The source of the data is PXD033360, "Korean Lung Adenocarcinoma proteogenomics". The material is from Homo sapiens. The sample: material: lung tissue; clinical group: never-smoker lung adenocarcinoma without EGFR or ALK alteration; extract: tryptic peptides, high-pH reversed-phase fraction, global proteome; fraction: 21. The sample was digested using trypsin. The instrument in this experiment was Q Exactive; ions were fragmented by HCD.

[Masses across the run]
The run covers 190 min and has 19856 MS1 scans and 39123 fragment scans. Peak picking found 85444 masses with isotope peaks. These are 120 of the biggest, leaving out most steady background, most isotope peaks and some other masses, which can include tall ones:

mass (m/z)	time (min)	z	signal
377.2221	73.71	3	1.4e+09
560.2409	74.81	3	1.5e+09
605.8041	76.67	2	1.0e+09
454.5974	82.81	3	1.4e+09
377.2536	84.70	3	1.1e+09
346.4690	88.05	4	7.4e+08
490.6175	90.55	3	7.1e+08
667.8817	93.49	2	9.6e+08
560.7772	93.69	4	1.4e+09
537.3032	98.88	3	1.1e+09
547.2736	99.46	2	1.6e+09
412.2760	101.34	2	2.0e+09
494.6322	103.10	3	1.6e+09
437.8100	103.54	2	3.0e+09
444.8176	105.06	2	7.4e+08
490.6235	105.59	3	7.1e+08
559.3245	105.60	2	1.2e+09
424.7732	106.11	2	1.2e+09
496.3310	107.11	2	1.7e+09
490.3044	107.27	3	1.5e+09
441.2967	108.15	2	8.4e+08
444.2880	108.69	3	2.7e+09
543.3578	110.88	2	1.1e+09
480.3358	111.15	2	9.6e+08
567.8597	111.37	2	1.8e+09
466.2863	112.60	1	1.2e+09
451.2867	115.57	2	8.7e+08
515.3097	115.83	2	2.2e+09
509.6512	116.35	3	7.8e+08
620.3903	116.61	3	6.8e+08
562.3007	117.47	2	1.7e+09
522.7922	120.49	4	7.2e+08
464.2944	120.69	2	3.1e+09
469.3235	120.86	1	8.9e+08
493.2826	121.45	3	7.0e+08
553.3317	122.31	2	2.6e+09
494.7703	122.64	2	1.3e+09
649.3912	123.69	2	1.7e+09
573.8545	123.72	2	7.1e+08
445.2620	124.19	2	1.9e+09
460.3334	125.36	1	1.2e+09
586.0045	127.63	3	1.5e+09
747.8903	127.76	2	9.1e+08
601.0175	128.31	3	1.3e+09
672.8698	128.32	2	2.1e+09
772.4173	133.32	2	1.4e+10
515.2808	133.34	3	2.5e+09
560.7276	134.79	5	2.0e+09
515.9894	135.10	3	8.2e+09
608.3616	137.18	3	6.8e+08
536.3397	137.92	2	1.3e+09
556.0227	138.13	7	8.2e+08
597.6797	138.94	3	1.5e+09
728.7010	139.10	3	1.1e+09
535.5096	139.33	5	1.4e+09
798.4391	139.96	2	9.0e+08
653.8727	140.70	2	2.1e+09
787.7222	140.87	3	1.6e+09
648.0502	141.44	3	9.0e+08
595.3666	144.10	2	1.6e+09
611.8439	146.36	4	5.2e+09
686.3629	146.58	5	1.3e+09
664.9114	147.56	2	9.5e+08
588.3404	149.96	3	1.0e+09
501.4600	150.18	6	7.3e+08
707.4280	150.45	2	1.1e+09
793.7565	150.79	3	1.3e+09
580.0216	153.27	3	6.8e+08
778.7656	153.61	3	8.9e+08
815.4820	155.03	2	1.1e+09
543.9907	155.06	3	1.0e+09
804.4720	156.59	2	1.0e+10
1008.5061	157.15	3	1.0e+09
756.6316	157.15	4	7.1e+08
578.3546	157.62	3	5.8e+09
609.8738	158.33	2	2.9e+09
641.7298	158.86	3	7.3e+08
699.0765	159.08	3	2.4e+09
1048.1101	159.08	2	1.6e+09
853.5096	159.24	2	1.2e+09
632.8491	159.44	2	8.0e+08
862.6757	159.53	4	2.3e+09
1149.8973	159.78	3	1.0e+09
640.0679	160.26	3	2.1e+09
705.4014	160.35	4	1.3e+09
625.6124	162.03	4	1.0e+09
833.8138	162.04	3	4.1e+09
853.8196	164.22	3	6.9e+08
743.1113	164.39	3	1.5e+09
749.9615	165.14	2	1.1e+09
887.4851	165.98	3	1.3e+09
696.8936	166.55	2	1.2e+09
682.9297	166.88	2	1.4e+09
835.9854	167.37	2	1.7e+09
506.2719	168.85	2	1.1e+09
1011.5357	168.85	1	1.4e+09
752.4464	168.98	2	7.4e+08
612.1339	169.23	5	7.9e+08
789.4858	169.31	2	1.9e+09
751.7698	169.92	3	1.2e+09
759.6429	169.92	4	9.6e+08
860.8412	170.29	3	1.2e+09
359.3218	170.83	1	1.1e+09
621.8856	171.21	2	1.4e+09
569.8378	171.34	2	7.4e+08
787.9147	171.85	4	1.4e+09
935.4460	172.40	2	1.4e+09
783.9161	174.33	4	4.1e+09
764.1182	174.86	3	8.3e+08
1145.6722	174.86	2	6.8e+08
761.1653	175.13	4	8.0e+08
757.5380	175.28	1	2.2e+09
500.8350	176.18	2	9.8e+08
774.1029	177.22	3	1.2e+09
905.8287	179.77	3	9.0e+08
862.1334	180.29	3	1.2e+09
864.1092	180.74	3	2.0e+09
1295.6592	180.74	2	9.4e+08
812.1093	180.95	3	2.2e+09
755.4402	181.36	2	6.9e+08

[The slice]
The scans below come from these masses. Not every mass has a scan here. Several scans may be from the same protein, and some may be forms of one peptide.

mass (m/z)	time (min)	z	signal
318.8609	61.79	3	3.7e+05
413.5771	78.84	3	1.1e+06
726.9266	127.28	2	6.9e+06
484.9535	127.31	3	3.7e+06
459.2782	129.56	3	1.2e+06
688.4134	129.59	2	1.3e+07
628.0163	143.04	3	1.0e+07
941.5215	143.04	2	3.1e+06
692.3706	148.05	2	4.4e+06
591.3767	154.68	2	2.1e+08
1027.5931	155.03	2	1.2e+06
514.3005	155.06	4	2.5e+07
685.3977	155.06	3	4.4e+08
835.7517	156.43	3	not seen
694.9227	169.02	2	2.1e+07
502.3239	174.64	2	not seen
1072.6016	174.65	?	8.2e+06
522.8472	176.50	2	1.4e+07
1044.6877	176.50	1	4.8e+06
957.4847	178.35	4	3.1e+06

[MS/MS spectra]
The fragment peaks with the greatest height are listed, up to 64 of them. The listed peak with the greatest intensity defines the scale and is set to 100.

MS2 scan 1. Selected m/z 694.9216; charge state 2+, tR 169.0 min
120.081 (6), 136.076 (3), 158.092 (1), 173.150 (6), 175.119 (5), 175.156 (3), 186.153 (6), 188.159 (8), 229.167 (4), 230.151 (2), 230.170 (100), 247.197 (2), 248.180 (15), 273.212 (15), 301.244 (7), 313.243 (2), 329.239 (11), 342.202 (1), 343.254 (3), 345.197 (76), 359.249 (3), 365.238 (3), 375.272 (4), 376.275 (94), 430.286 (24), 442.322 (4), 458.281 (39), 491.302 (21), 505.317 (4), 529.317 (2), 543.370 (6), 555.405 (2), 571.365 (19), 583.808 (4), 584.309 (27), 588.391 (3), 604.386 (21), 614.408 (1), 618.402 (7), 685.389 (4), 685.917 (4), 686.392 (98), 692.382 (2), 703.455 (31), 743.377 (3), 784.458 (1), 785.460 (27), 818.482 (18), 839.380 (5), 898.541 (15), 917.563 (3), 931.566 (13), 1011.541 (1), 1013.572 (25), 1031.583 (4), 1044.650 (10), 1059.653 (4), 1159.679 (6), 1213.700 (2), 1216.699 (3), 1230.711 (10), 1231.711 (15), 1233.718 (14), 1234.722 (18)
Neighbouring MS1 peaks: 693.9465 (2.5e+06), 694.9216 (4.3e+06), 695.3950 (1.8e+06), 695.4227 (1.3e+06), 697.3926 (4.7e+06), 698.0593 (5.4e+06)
Interpreted peaks: 376.275 = y1, 491.302 = y2, 604.386 = y3, 703.455 = y4, 818.482 = y5, 931.566 = y6, 1044.650 = y7, 345.197 = b1, 458.281 = b2, 571.365 = b3, 686.392 = b4, 785.460 = b5, 898.541 = b6, 1013.572 = b7, 359.249 = y1-NH3, 430.286 = a2, 543.370 = a3, 685.917 = prec-H2O++, 342.202 = ILD internal, 230.170 = cleaved tag
Call: (+229.16)-DILDVLDK(+229.16)
Probability: 0.99
Could also be: none close
From: 14-3-3 protein epsilon (YWHAE, P62258)

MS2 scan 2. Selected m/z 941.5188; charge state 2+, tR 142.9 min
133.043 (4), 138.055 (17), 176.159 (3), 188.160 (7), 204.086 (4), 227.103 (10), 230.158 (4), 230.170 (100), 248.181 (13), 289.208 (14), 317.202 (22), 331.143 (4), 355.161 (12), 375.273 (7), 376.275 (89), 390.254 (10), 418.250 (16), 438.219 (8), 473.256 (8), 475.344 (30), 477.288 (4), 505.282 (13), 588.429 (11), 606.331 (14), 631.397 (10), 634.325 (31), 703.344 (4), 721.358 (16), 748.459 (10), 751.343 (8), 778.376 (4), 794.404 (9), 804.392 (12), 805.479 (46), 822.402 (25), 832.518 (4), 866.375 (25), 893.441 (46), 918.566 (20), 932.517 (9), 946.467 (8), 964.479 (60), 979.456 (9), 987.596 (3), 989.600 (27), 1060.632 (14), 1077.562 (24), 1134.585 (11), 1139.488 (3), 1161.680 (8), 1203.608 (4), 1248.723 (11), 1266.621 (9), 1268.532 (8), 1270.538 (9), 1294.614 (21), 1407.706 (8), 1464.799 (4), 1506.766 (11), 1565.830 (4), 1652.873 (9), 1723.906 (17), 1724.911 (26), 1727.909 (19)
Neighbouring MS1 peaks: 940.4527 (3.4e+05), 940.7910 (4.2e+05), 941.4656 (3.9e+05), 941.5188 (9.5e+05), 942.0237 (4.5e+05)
Interpreted peaks: 376.275 = y1, 475.344 = y2, 588.429 = y3, 748.459 = y4, 805.479 = y5, 918.566 = y6, 989.600 = y7, 1060.632 = y8, 1161.680 = y9, 1248.723 = y10, 1464.799 = y12, 1565.830 = y13, 317.202 = b1, 418.250 = b2, 505.282 = b3, 634.325 = b4, 721.358 = b5, 822.402 = b6, 893.441 = b7, 964.479 = b8, 1077.562 = b9, 1134.585 = b10, 1294.614 = b11, 1407.706 = b12, 1506.766 = b13, 703.344 = b5-H2O, 804.392 = b6-H2O, 946.467 = b8-H2O, 289.208 = a1, 390.254 = a2, 477.288 = a3, 606.331 = a4, 794.404 = a6, 1266.621 = a11, 932.517 = prec-H2O++, 331.143 = LGC(+57.02) internal, 133.043 = immonium C(cam), 230.170 = cleaved tag
Call: (+229.16)-STSESTAALGC(+57.02)LVK(+229.16)
Probability: 0.99
Could also be: none close
From: Immunoglobulin heavy constant gamma 2 (IGHG2, P01859) (or a close relative)

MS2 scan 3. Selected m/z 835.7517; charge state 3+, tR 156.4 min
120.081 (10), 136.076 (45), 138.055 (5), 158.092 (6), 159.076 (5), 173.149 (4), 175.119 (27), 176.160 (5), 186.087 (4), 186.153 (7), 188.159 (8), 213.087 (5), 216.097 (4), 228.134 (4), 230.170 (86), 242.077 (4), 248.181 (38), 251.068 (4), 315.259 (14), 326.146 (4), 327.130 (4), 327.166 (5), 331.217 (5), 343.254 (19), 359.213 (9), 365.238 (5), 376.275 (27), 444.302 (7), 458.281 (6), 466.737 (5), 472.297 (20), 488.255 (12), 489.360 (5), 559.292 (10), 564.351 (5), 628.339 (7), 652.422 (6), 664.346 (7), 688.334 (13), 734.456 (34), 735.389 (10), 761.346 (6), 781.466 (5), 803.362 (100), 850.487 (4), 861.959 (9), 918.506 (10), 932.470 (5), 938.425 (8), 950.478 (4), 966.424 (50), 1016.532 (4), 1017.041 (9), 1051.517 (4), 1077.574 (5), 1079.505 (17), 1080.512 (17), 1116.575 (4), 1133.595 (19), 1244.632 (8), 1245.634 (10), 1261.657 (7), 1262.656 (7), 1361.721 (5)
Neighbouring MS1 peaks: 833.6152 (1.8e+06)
Interpreted peaks: 175.119 = y1, 564.351 = y4, 734.456 = y6, 359.213 = b1, 488.255 = b2, 559.292 = b3, 688.334 = b4, 803.362 = b5, 966.424 = b6, 1079.505 = b7, 158.092 = y1-NH3, 918.506 = y8-H2O, 1133.595 = y11-CH4SO, 1261.657 = y12-CH4SO, 331.217 = a1, 938.425 = a6, 1051.517 = a7, 186.087 = QG internal, 228.134 = VQ internal, 136.076 = immonium Y, 230.170 = cleaved tag, 1080.512 = b7 M+1, 1262.656 = y12-CH4SO M+1
Call: (+229.16)-EEAEDYLVQGGM(+15.99)SDGLYLLR via the M+2 peak
Probability: 0.98
Could also be: none close
From: Tyrosine-protein kinase SYK (SYK, P43405)

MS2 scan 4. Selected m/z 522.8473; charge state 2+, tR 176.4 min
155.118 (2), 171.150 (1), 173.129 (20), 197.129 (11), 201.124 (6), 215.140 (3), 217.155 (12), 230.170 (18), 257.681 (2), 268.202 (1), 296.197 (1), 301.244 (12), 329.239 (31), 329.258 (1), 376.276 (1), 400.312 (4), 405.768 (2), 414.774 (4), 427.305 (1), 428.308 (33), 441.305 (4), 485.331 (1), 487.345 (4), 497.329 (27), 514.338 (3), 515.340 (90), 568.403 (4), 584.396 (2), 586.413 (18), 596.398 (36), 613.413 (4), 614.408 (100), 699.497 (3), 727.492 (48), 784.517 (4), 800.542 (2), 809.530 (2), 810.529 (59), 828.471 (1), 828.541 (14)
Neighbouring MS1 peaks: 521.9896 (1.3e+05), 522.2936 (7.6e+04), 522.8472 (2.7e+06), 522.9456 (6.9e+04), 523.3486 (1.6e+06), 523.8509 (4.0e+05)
Interpreted peaks: 217.155 = y2, 329.239 = b1, 428.308 = b2, 515.340 = b3, 614.408 = b4, 727.492 = b5, 828.541 = b6, 497.329 = b3-H2O, 596.398 = b4-H2O, 810.529 = b6-H2O, 301.244 = a1, 400.312 = a2, 487.345 = a3, 586.413 = a4, 699.497 = a5, 800.542 = a6, 514.338 = prec-NH3++, 173.129 = TV-CO internal, 197.129 = LT-H2O internal, 201.124 = TV internal, 215.140 = LT internal, 230.170 = cleaved tag
Call: (+229.16)-VVSVLTVV
Probability: 0.99
Could also be: none close
From: Immunoglobulin heavy constant gamma 2 (IGHG2, P01859)

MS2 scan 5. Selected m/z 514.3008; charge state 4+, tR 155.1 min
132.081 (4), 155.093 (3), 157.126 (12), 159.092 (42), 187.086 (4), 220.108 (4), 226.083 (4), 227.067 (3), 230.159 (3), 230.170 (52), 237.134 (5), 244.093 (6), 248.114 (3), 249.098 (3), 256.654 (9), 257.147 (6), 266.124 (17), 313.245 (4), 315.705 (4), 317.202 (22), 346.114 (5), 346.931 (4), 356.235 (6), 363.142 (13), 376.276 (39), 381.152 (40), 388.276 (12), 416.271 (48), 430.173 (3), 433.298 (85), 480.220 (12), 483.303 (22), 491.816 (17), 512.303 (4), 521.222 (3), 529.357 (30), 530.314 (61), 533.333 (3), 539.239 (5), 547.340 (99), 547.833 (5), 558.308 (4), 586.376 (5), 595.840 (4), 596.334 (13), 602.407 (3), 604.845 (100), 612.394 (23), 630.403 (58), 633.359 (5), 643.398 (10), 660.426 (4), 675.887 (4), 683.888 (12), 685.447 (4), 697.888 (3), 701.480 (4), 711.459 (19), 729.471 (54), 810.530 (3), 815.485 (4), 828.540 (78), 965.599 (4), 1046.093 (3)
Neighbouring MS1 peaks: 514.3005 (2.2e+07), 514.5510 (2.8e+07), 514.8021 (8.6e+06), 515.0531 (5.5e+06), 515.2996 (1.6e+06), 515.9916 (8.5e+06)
Interpreted peaks: 376.276 = y1, 433.298 = y2, 547.340 = y3, 660.426 = y4, 317.202 = b1, 416.271 = b2, 529.357 = b3, 630.403 = b4, 729.471 = b5, 828.540 = b6, 965.599 = b7, 483.303 = b7++, 604.845 = b9++, 697.888 = b10++, 530.314 = y3-NH3, 643.398 = y4-NH3, 612.394 = b4-H2O, 711.459 = b5-H2O, 810.530 = b6-H2O, 595.840 = b9-H2O++, 596.334 = b9-NH3++, 388.276 = a2, 602.407 = a4, 701.480 = a5, 237.134 = VH internal, 244.093 = QD internal, 266.124 = HQ internal, 381.152 = HQD internal, 430.173 = QDW internal, 480.220 = VHQD internal, 159.092 = immonium W, 230.170 = cleaved tag
Call: (+229.16)-SVLTVVHQDWLNGK(+229.16)
Probability: 0.99
Could also be: none close
From: Immunoglobulin heavy constant gamma 2 (IGHG2, P01859)

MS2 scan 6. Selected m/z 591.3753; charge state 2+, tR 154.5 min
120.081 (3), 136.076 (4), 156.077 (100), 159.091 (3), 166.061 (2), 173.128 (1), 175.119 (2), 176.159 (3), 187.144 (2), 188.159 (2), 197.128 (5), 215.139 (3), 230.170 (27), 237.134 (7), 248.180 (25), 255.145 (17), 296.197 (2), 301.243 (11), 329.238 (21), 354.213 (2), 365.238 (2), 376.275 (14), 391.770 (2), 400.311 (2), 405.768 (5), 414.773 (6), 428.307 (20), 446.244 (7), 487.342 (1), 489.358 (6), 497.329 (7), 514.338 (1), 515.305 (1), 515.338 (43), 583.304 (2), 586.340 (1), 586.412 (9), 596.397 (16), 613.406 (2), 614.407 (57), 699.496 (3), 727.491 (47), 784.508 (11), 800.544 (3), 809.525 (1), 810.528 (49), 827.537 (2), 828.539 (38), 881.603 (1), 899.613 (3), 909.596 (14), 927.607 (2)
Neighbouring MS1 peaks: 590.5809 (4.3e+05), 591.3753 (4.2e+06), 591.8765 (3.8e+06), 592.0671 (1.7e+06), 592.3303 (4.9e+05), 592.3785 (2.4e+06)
Compared with scan 4, this peptide measures about 137.06 Da heavier. Shared peaks include scan 4's b1, b2, b3, b4, b5 and b6. Shifted by that mass: scan 4's y2 to 354.213 (y3 here).
Interpreted peaks: 156.077 = y1, 255.145 = y2, 354.213 = y3, 329.238 = b1, 428.307 = b2, 515.338 = b3, 614.407 = b4, 727.491 = b5, 828.539 = b6, 927.607 = b7, 237.134 = y2-H2O, 497.329 = b3-H2O, 596.397 = b4-H2O, 810.528 = b6-H2O, 909.596 = b7-H2O, 301.243 = a1, 400.311 = a2, 487.342 = a3, 586.412 = a4, 699.496 = a5, 800.544 = a6, 899.613 = a7, 187.144 = LT-CO internal, 197.128 = LT-H2O internal, 215.139 = LT internal, 230.170 = cleaved tag
Call: (+229.16)-VVSVLTVVH
Probability: 0.99
Could also be: none close
From: Immunoglobulin heavy constant gamma 2 (IGHG2, P01859)

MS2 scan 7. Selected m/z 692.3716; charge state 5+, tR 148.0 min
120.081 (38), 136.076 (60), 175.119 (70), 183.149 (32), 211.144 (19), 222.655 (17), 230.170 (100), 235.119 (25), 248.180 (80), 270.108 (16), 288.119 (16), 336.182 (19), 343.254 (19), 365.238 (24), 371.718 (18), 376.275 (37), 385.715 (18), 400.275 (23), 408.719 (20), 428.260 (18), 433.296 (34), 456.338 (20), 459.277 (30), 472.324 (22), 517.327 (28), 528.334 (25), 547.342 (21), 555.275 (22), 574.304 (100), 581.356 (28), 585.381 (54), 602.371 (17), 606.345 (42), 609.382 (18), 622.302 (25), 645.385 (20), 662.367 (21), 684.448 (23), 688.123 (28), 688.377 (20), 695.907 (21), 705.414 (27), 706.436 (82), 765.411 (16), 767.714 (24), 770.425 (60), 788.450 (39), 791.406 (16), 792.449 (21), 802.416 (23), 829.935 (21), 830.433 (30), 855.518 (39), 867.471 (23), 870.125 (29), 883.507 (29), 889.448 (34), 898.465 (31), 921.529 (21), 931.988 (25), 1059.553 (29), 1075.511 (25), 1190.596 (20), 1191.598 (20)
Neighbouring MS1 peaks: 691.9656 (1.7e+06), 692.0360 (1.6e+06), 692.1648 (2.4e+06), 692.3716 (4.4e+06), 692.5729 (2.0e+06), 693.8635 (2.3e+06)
Interpreted peaks: 175.119 = y1, 765.411 = y15++, 829.935 = y16++, 898.465 = y17++, 343.254 = b1, 456.338 = b2, 585.381 = b3, 684.448 = b4, 855.518 = b6, 688.377 = prec-H2O^5, 230.170 = cleaved tag, 830.433 = y16++ M+1
Call: (+229.16)-LLEVNGVALQGAEHHEAVEALRGAGTAVQMR via the M+2 peak
Probability: 0.60
Could also be: (+229.16)-LLEVNGVALQ(+0.98)GAEHHEAVEALRGAGTAVQMR via the M+1 peak (confidence 0.30); another sequence or form (confidence 0.10)
From: Protein scribble homolog (SCRIB, Q14160)

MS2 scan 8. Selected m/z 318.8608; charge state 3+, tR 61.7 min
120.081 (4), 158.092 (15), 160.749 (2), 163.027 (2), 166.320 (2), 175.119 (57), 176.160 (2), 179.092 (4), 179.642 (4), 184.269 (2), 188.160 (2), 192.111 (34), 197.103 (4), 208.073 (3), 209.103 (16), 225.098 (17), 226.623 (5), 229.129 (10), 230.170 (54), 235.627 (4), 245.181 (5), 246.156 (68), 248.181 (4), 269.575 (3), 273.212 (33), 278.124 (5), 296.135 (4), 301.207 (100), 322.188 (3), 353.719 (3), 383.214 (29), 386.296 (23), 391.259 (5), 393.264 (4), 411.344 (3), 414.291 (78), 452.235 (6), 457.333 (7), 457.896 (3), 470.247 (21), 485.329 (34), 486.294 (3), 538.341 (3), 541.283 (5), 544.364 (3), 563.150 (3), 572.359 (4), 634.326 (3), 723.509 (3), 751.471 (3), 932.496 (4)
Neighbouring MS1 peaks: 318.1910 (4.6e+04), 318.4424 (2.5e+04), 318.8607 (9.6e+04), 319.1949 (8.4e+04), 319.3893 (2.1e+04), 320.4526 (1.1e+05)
Interpreted peaks: 175.119 = y1, 246.156 = y2, 383.214 = y3, 192.111 = y3++, 470.247 = y4, 235.627 = y4++, 541.283 = y5, 301.207 = b1, 414.291 = b2, 485.329 = b3, 572.359 = b4, 158.092 = y1-NH3, 229.129 = y2-NH3, 452.235 = y4-H2O, 226.623 = y4-H2O++, 273.212 = a1, 386.296 = a2, 457.333 = a3, 544.364 = a4, 197.103 = SH-CO internal, 209.103 = HA internal, 225.098 = SH internal, 278.124 = ASH-H2O internal, 296.135 = ASH internal, 230.170 = cleaved tag
Call: (+229.16)-ALASHAR
Probability: 0.99
Could also be: none close
From: Protein Wiz (WIZ, O95785)

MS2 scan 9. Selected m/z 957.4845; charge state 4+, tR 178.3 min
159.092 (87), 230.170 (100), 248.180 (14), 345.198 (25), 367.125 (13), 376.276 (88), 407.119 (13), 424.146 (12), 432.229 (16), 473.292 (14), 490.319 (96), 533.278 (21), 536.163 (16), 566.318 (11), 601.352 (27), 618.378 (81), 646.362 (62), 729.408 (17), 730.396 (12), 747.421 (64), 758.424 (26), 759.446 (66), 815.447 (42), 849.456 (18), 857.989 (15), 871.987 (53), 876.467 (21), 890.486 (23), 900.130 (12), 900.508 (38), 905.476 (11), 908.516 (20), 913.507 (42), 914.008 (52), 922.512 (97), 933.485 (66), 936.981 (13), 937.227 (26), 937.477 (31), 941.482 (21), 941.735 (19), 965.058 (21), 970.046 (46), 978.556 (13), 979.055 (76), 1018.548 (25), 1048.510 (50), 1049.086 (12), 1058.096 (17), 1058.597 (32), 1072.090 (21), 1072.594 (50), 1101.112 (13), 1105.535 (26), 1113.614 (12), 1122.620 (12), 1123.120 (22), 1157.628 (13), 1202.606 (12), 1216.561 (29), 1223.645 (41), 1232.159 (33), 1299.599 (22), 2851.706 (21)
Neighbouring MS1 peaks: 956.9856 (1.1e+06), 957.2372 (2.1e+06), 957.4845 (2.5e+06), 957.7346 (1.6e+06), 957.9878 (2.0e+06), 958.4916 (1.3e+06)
Interpreted peaks: 376.276 = y1, 490.319 = y2, 618.378 = y3, 747.421 = y4, 876.467 = y5, 933.485 = y6, 1048.510 = y7, 1105.535 = y8, 345.198 = b1, 432.229 = b2, 533.278 = b3, 646.362 = b4, 759.446 = b5, 890.486 = b6, 1018.548 = b7, 758.424 = b11++, 815.447 = b12++, 871.987 = b13++, 922.512 = b14++, 979.055 = b15++, 1072.090 = b16++, 1122.620 = b17++, 1223.645 = b19++, 473.292 = y2-NH3, 601.352 = y3-NH3, 729.408 = y4-H2O, 730.396 = y4-NH3, 1216.561 = y9-NH3, 1113.614 = b8-H2O, 913.507 = b14-H2O++, 970.046 = b15-H2O++, 1157.628 = b18-NH3++, 159.092 = immonium W, 230.170 = cleaved tag, 914.008 = b14-H2O++ M+1, 1072.594 = b16++ M+1, 1123.120 = b17++ M+1
Call: (+229.16)-DSTLIMQLLRDNLTLWTSDM(+15.99)QGDGEEQNK(+229.16) via the M+1 peak
Probability: 0.99
Could also be: none close
From: 14-3-3 protein epsilon (YWHAE, P62258)

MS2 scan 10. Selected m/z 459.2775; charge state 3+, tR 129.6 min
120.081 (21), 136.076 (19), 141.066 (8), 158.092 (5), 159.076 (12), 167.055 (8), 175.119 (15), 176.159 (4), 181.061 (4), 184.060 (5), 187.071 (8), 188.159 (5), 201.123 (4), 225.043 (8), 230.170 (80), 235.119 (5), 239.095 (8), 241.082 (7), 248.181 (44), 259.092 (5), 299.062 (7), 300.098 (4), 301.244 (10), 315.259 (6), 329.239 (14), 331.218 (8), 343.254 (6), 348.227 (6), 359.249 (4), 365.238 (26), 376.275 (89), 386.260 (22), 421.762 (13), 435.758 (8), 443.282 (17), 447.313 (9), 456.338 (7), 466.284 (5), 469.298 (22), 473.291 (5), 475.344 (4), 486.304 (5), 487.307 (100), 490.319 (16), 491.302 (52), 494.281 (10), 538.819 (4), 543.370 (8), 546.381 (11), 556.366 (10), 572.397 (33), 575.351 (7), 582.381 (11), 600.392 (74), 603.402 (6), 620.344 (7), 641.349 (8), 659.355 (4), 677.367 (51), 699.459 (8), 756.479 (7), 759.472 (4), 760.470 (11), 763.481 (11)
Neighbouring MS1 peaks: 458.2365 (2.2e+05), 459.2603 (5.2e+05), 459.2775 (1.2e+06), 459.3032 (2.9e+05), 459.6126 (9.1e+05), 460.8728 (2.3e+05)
Interpreted peaks: 376.275 = y1, 491.302 = y2, 620.344 = y3, 677.367 = y4, 329.239 = b1, 386.260 = b2, 487.307 = b3, 600.392 = b4, 699.459 = b5, 756.479 = b6, 359.249 = y1-NH3, 473.291 = y2-H2O, 659.355 = y4-H2O, 469.298 = b3-H2O, 582.381 = b4-H2O, 301.244 = a1, 572.397 = a4, 141.066 = GT-H2O internal, 159.076 = GT internal, 187.071 = GE internal, 230.170 = cleaved tag
Call: (+229.16)-VGTLVGEDK(+229.16)
Probability: 0.99
Could also be: none close
From: NADH dehydrogenase [ubiquinone] 1 alpha subcomplex subunit 12 (NDUFA12, Q9UI09)

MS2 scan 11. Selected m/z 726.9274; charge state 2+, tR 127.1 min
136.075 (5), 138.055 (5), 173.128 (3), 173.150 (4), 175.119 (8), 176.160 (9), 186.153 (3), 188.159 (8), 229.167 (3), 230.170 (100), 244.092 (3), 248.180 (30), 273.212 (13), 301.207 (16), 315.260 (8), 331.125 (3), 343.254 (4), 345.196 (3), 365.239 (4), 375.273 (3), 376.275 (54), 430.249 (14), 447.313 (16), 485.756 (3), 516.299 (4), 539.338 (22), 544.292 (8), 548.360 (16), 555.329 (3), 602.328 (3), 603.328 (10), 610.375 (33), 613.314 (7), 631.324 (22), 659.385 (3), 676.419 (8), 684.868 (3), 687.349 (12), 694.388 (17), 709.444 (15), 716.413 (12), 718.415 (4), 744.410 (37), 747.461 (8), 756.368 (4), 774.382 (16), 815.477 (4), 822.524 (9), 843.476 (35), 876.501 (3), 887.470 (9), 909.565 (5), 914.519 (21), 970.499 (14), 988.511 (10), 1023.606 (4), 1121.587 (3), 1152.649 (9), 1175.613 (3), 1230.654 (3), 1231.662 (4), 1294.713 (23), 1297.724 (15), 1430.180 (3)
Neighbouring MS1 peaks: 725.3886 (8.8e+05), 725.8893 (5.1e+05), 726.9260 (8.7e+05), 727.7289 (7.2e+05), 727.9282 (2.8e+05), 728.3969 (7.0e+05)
Interpreted peaks: 376.275 = y1, 539.338 = y2, 610.375 = y3, 709.444 = y4, 822.524 = y5, 909.565 = y6, 1023.606 = y7, 1152.649 = y8, 301.207 = b1, 430.249 = b2, 544.292 = b3, 631.324 = b4, 744.410 = b5, 843.476 = b6, 914.519 = b7, 613.314 = b4-H2O, 273.212 = a1, 516.299 = a3, 603.328 = a4, 716.413 = a5, 815.477 = a6, 718.415 = prec-NH3++, 244.092 = EN internal, 331.125 = ENS internal, 136.075 = immonium Y, 230.170 = cleaved tag
Call: (+229.16)-AENSLVAYK(+229.16)
Probability: 0.99
Could also be: none close
From: 14-3-3 protein epsilon (YWHAE, P62258)

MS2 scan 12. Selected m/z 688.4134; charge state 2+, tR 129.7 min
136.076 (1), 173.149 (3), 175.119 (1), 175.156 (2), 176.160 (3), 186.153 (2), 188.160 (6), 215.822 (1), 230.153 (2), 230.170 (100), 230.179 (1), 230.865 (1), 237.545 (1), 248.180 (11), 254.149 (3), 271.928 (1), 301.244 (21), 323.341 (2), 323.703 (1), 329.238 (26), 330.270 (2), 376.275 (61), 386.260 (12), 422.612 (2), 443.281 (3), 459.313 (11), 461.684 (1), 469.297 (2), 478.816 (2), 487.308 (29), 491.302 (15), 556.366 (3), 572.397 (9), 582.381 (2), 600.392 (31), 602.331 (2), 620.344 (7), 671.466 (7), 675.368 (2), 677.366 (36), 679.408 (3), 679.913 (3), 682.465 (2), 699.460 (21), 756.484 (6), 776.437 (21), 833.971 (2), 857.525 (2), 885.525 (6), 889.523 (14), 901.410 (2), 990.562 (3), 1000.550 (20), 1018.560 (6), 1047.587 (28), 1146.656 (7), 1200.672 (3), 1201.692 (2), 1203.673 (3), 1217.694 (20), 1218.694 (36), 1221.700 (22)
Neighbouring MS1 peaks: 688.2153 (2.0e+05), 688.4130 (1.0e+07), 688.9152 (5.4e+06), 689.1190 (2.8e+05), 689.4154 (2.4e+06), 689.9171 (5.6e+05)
The same neutral mass as scan 10, in a different charge state and at about the same time. The peaks in common include scan 10's b3, b4, b5, b6, y1, y2, y3 and y4.
Interpreted peaks: 376.275 = y1, 491.302 = y2, 620.344 = y3, 677.366 = y4, 776.437 = y5, 889.523 = y6, 990.562 = y7, 1047.587 = y8, 329.238 = b1, 386.260 = b2, 487.308 = b3, 600.392 = b4, 699.460 = b5, 756.484 = b6, 885.525 = b7, 1000.550 = b8, 602.331 = y3-H2O, 469.297 = b3-H2O, 582.381 = b4-H2O, 301.244 = a1, 459.313 = a3, 572.397 = a4, 671.466 = a5, 857.525 = a7, 679.408 = prec-H2O++, 230.170 = cleaved tag, 679.913 = prec-H2O++ M+1
Call: (+229.16)-VGTLVGEDK(+229.16)
Probability: 0.99
Could also be: none close
From: NADH dehydrogenase [ubiquinone] 1 alpha subcomplex subunit 12 (NDUFA12, Q9UI09)

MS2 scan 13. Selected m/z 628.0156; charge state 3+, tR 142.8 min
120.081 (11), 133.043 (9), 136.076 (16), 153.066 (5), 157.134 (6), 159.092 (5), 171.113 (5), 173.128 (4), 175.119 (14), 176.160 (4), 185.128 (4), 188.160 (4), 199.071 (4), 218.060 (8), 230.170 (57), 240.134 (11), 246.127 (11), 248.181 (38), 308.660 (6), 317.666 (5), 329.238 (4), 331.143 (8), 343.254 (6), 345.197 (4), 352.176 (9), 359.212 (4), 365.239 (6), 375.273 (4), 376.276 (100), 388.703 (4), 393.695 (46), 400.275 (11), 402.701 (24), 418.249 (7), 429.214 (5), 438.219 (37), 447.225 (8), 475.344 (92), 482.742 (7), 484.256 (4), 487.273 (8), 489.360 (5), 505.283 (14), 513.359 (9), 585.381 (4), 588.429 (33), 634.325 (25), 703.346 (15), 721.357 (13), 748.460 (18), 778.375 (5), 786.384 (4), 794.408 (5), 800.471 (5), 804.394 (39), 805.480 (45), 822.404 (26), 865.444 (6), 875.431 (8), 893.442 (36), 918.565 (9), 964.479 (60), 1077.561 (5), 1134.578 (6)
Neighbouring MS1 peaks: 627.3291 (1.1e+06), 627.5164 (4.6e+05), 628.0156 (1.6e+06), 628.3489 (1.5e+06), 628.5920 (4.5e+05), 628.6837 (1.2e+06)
Same neutral mass as scan 2, at another charge and at about the same time. Recurring here: scan 2's b9, b10, y1, y2, y3, y4, y5 and y6.
Interpreted peaks: 376.276 = y1, 475.344 = y2, 588.429 = y3, 748.460 = y4, 805.480 = y5, 918.565 = y6, 418.249 = b2, 505.283 = b3, 634.325 = b4, 721.357 = b5, 822.404 = b6, 893.442 = b7, 964.479 = b8, 1077.561 = b9, 1134.578 = b10, 487.273 = b3-H2O, 703.346 = b5-H2O, 804.394 = b6-H2O, 875.431 = b7-H2O, 794.408 = a6, 865.444 = a7, 157.134 = AL-CO internal, 171.113 = LG internal, 185.128 = AL internal, 218.060 = GC(+57.02) internal, 331.143 = LGC(+57.02) internal, 133.043 = immonium C(cam), 230.170 = cleaved tag
Call: (+229.16)-STSESTAALGC(+57.02)LVK(+229.16)
Probability: 0.99
Could also be: none close
From: Immunoglobulin heavy constant gamma 2 (IGHG2, P01859) (or a close relative)

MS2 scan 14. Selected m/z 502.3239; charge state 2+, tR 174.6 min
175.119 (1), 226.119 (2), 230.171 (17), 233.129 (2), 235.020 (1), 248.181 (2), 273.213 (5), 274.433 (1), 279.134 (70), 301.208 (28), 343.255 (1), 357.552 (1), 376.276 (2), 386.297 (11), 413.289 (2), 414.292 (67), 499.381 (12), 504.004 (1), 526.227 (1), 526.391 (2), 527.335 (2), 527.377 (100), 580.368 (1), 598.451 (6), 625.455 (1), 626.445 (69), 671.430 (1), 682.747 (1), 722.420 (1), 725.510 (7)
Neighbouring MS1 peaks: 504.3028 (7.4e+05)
Interpreted peaks: 279.134 = y2, 301.208 = b1, 414.292 = b2, 527.377 = b3, 626.445 = b4, 725.510 = b5, 273.213 = a1, 386.297 = a2, 499.381 = a3, 598.451 = a4, 230.171 = cleaved tag
Call: (+229.16)-ALIVVPY
Probability: 0.85
Could also be: (+229.16)-ALLVVPY (confidence 0.05)
From: Serine/arginine-rich splicing factor 11 (SRSF11, Q05519) (or a close relative)

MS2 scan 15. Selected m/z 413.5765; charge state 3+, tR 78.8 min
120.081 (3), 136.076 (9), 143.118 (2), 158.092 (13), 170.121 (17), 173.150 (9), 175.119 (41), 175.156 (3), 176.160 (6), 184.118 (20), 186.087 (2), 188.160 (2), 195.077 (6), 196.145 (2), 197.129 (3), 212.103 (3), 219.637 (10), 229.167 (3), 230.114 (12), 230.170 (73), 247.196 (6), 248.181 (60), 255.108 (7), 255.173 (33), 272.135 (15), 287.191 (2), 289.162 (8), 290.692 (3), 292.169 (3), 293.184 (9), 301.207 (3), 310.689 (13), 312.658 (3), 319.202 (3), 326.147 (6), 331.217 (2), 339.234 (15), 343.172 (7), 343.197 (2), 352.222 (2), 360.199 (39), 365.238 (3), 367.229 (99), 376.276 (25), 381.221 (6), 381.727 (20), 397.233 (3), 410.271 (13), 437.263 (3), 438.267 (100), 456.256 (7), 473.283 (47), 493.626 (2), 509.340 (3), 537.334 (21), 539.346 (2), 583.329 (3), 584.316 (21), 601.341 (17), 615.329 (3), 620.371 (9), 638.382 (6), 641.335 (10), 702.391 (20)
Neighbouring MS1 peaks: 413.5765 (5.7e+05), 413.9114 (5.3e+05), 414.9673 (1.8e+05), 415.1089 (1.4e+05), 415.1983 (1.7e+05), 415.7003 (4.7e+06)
Interpreted peaks: 175.119 = y1, 289.162 = y2, 360.199 = y3, 473.283 = y4, 601.341 = y5, 702.391 = y6, 367.229 = b1, 184.118 = b1++, 438.267 = b2, 219.637 = b2++, 537.334 = b3, 638.382 = b4, 158.092 = y1-NH3, 272.135 = y2-NH3, 343.172 = y3-NH3, 456.256 = y4-NH3, 584.316 = y5-NH3, 620.371 = b4-H2O, 310.689 = b4-H2O++, 339.234 = a1, 410.271 = a2, 509.340 = a3, 186.087 = AN internal, 212.103 = TQ-H2O internal, 230.114 = TQ internal, 343.197 = TQL internal, 230.170 = cleaved tag
Call: (+229.16)-HAVTQLANR
Probability: 0.99
Could also be: none close
From: T-complex protein 1 subunit beta (CCT2, P78371)

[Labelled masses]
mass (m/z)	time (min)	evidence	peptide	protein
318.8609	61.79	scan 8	(+229.16)-ALASHAR	WIZ
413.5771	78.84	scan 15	(+229.16)-HAVTQLANR	CCT2
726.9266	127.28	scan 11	(+229.16)-AENSLVAYK(+229.16)	YWHAE
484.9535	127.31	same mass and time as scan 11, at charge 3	(+229.16)-AENSLVAYK(+229.16)	YWHAE
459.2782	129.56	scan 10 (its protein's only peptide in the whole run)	(+229.16)-VGTLVGEDK(+229.16)	NDUFA12 (rests on one peptide)
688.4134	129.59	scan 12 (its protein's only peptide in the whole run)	(+229.16)-VGTLVGEDK(+229.16)	NDUFA12 (rests on one peptide)
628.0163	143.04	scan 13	(+229.16)-STSESTAALGC(+57.02)LVK(+229.16)	IGHG2 (or a close relative)
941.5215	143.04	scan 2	(+229.16)-STSESTAALGC(+57.02)LVK(+229.16)	IGHG2 (or a close relative)
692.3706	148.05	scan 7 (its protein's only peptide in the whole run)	(+229.16)-LLEVNGVALQGAEHHEAVEALRGAGTAVQMR via the M+2 peak (uncertain)	SCRIB (rests on one peptide)
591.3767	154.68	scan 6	(+229.16)-VVSVLTVVH	IGHG2
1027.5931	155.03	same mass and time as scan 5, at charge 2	(+229.16)-SVLTVVHQDWLNGK(+229.16)	IGHG2
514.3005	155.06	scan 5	(+229.16)-SVLTVVHQDWLNGK(+229.16)	IGHG2
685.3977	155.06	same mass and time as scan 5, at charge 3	(+229.16)-SVLTVVHQDWLNGK(+229.16)	IGHG2
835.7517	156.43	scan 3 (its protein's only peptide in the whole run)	(+229.16)-EEAEDYLVQGGM(+15.99)SDGLYLLR via the M+2 peak	SYK (rests on one peptide)
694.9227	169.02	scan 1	(+229.16)-DILDVLDK(+229.16)	YWHAE
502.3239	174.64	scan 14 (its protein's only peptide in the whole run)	(+229.16)-ALIVVPY	SRSF11 (or a close relative) (rests on one peptide)
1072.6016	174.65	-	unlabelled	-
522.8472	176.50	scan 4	(+229.16)-VVSVLTVV	IGHG2
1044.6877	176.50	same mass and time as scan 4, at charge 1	(+229.16)-VVSVLTVV	IGHG2
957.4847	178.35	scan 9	(+229.16)-DSTLIMQLLRDNLTLWTSDM(+15.99)QGDGEEQNK(+229.16) via the M+1 peak	YWHAE

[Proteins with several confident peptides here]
- Scans 1, 9 and 11: 3 peptides of 14-3-3 protein epsilon (YWHAE, P62258). These scans cover residues 99-106, 145-153 and 216-244 of its 255 residues.
- Scans 2, 4, 5, 6 and 13: 4 peptides of Immunoglobulin heavy constant gamma 2 (IGHG2, P01859). These scans cover residues 17-30 and 181-196 of its 395 residues. 1 of the peptides could also come from a close relative.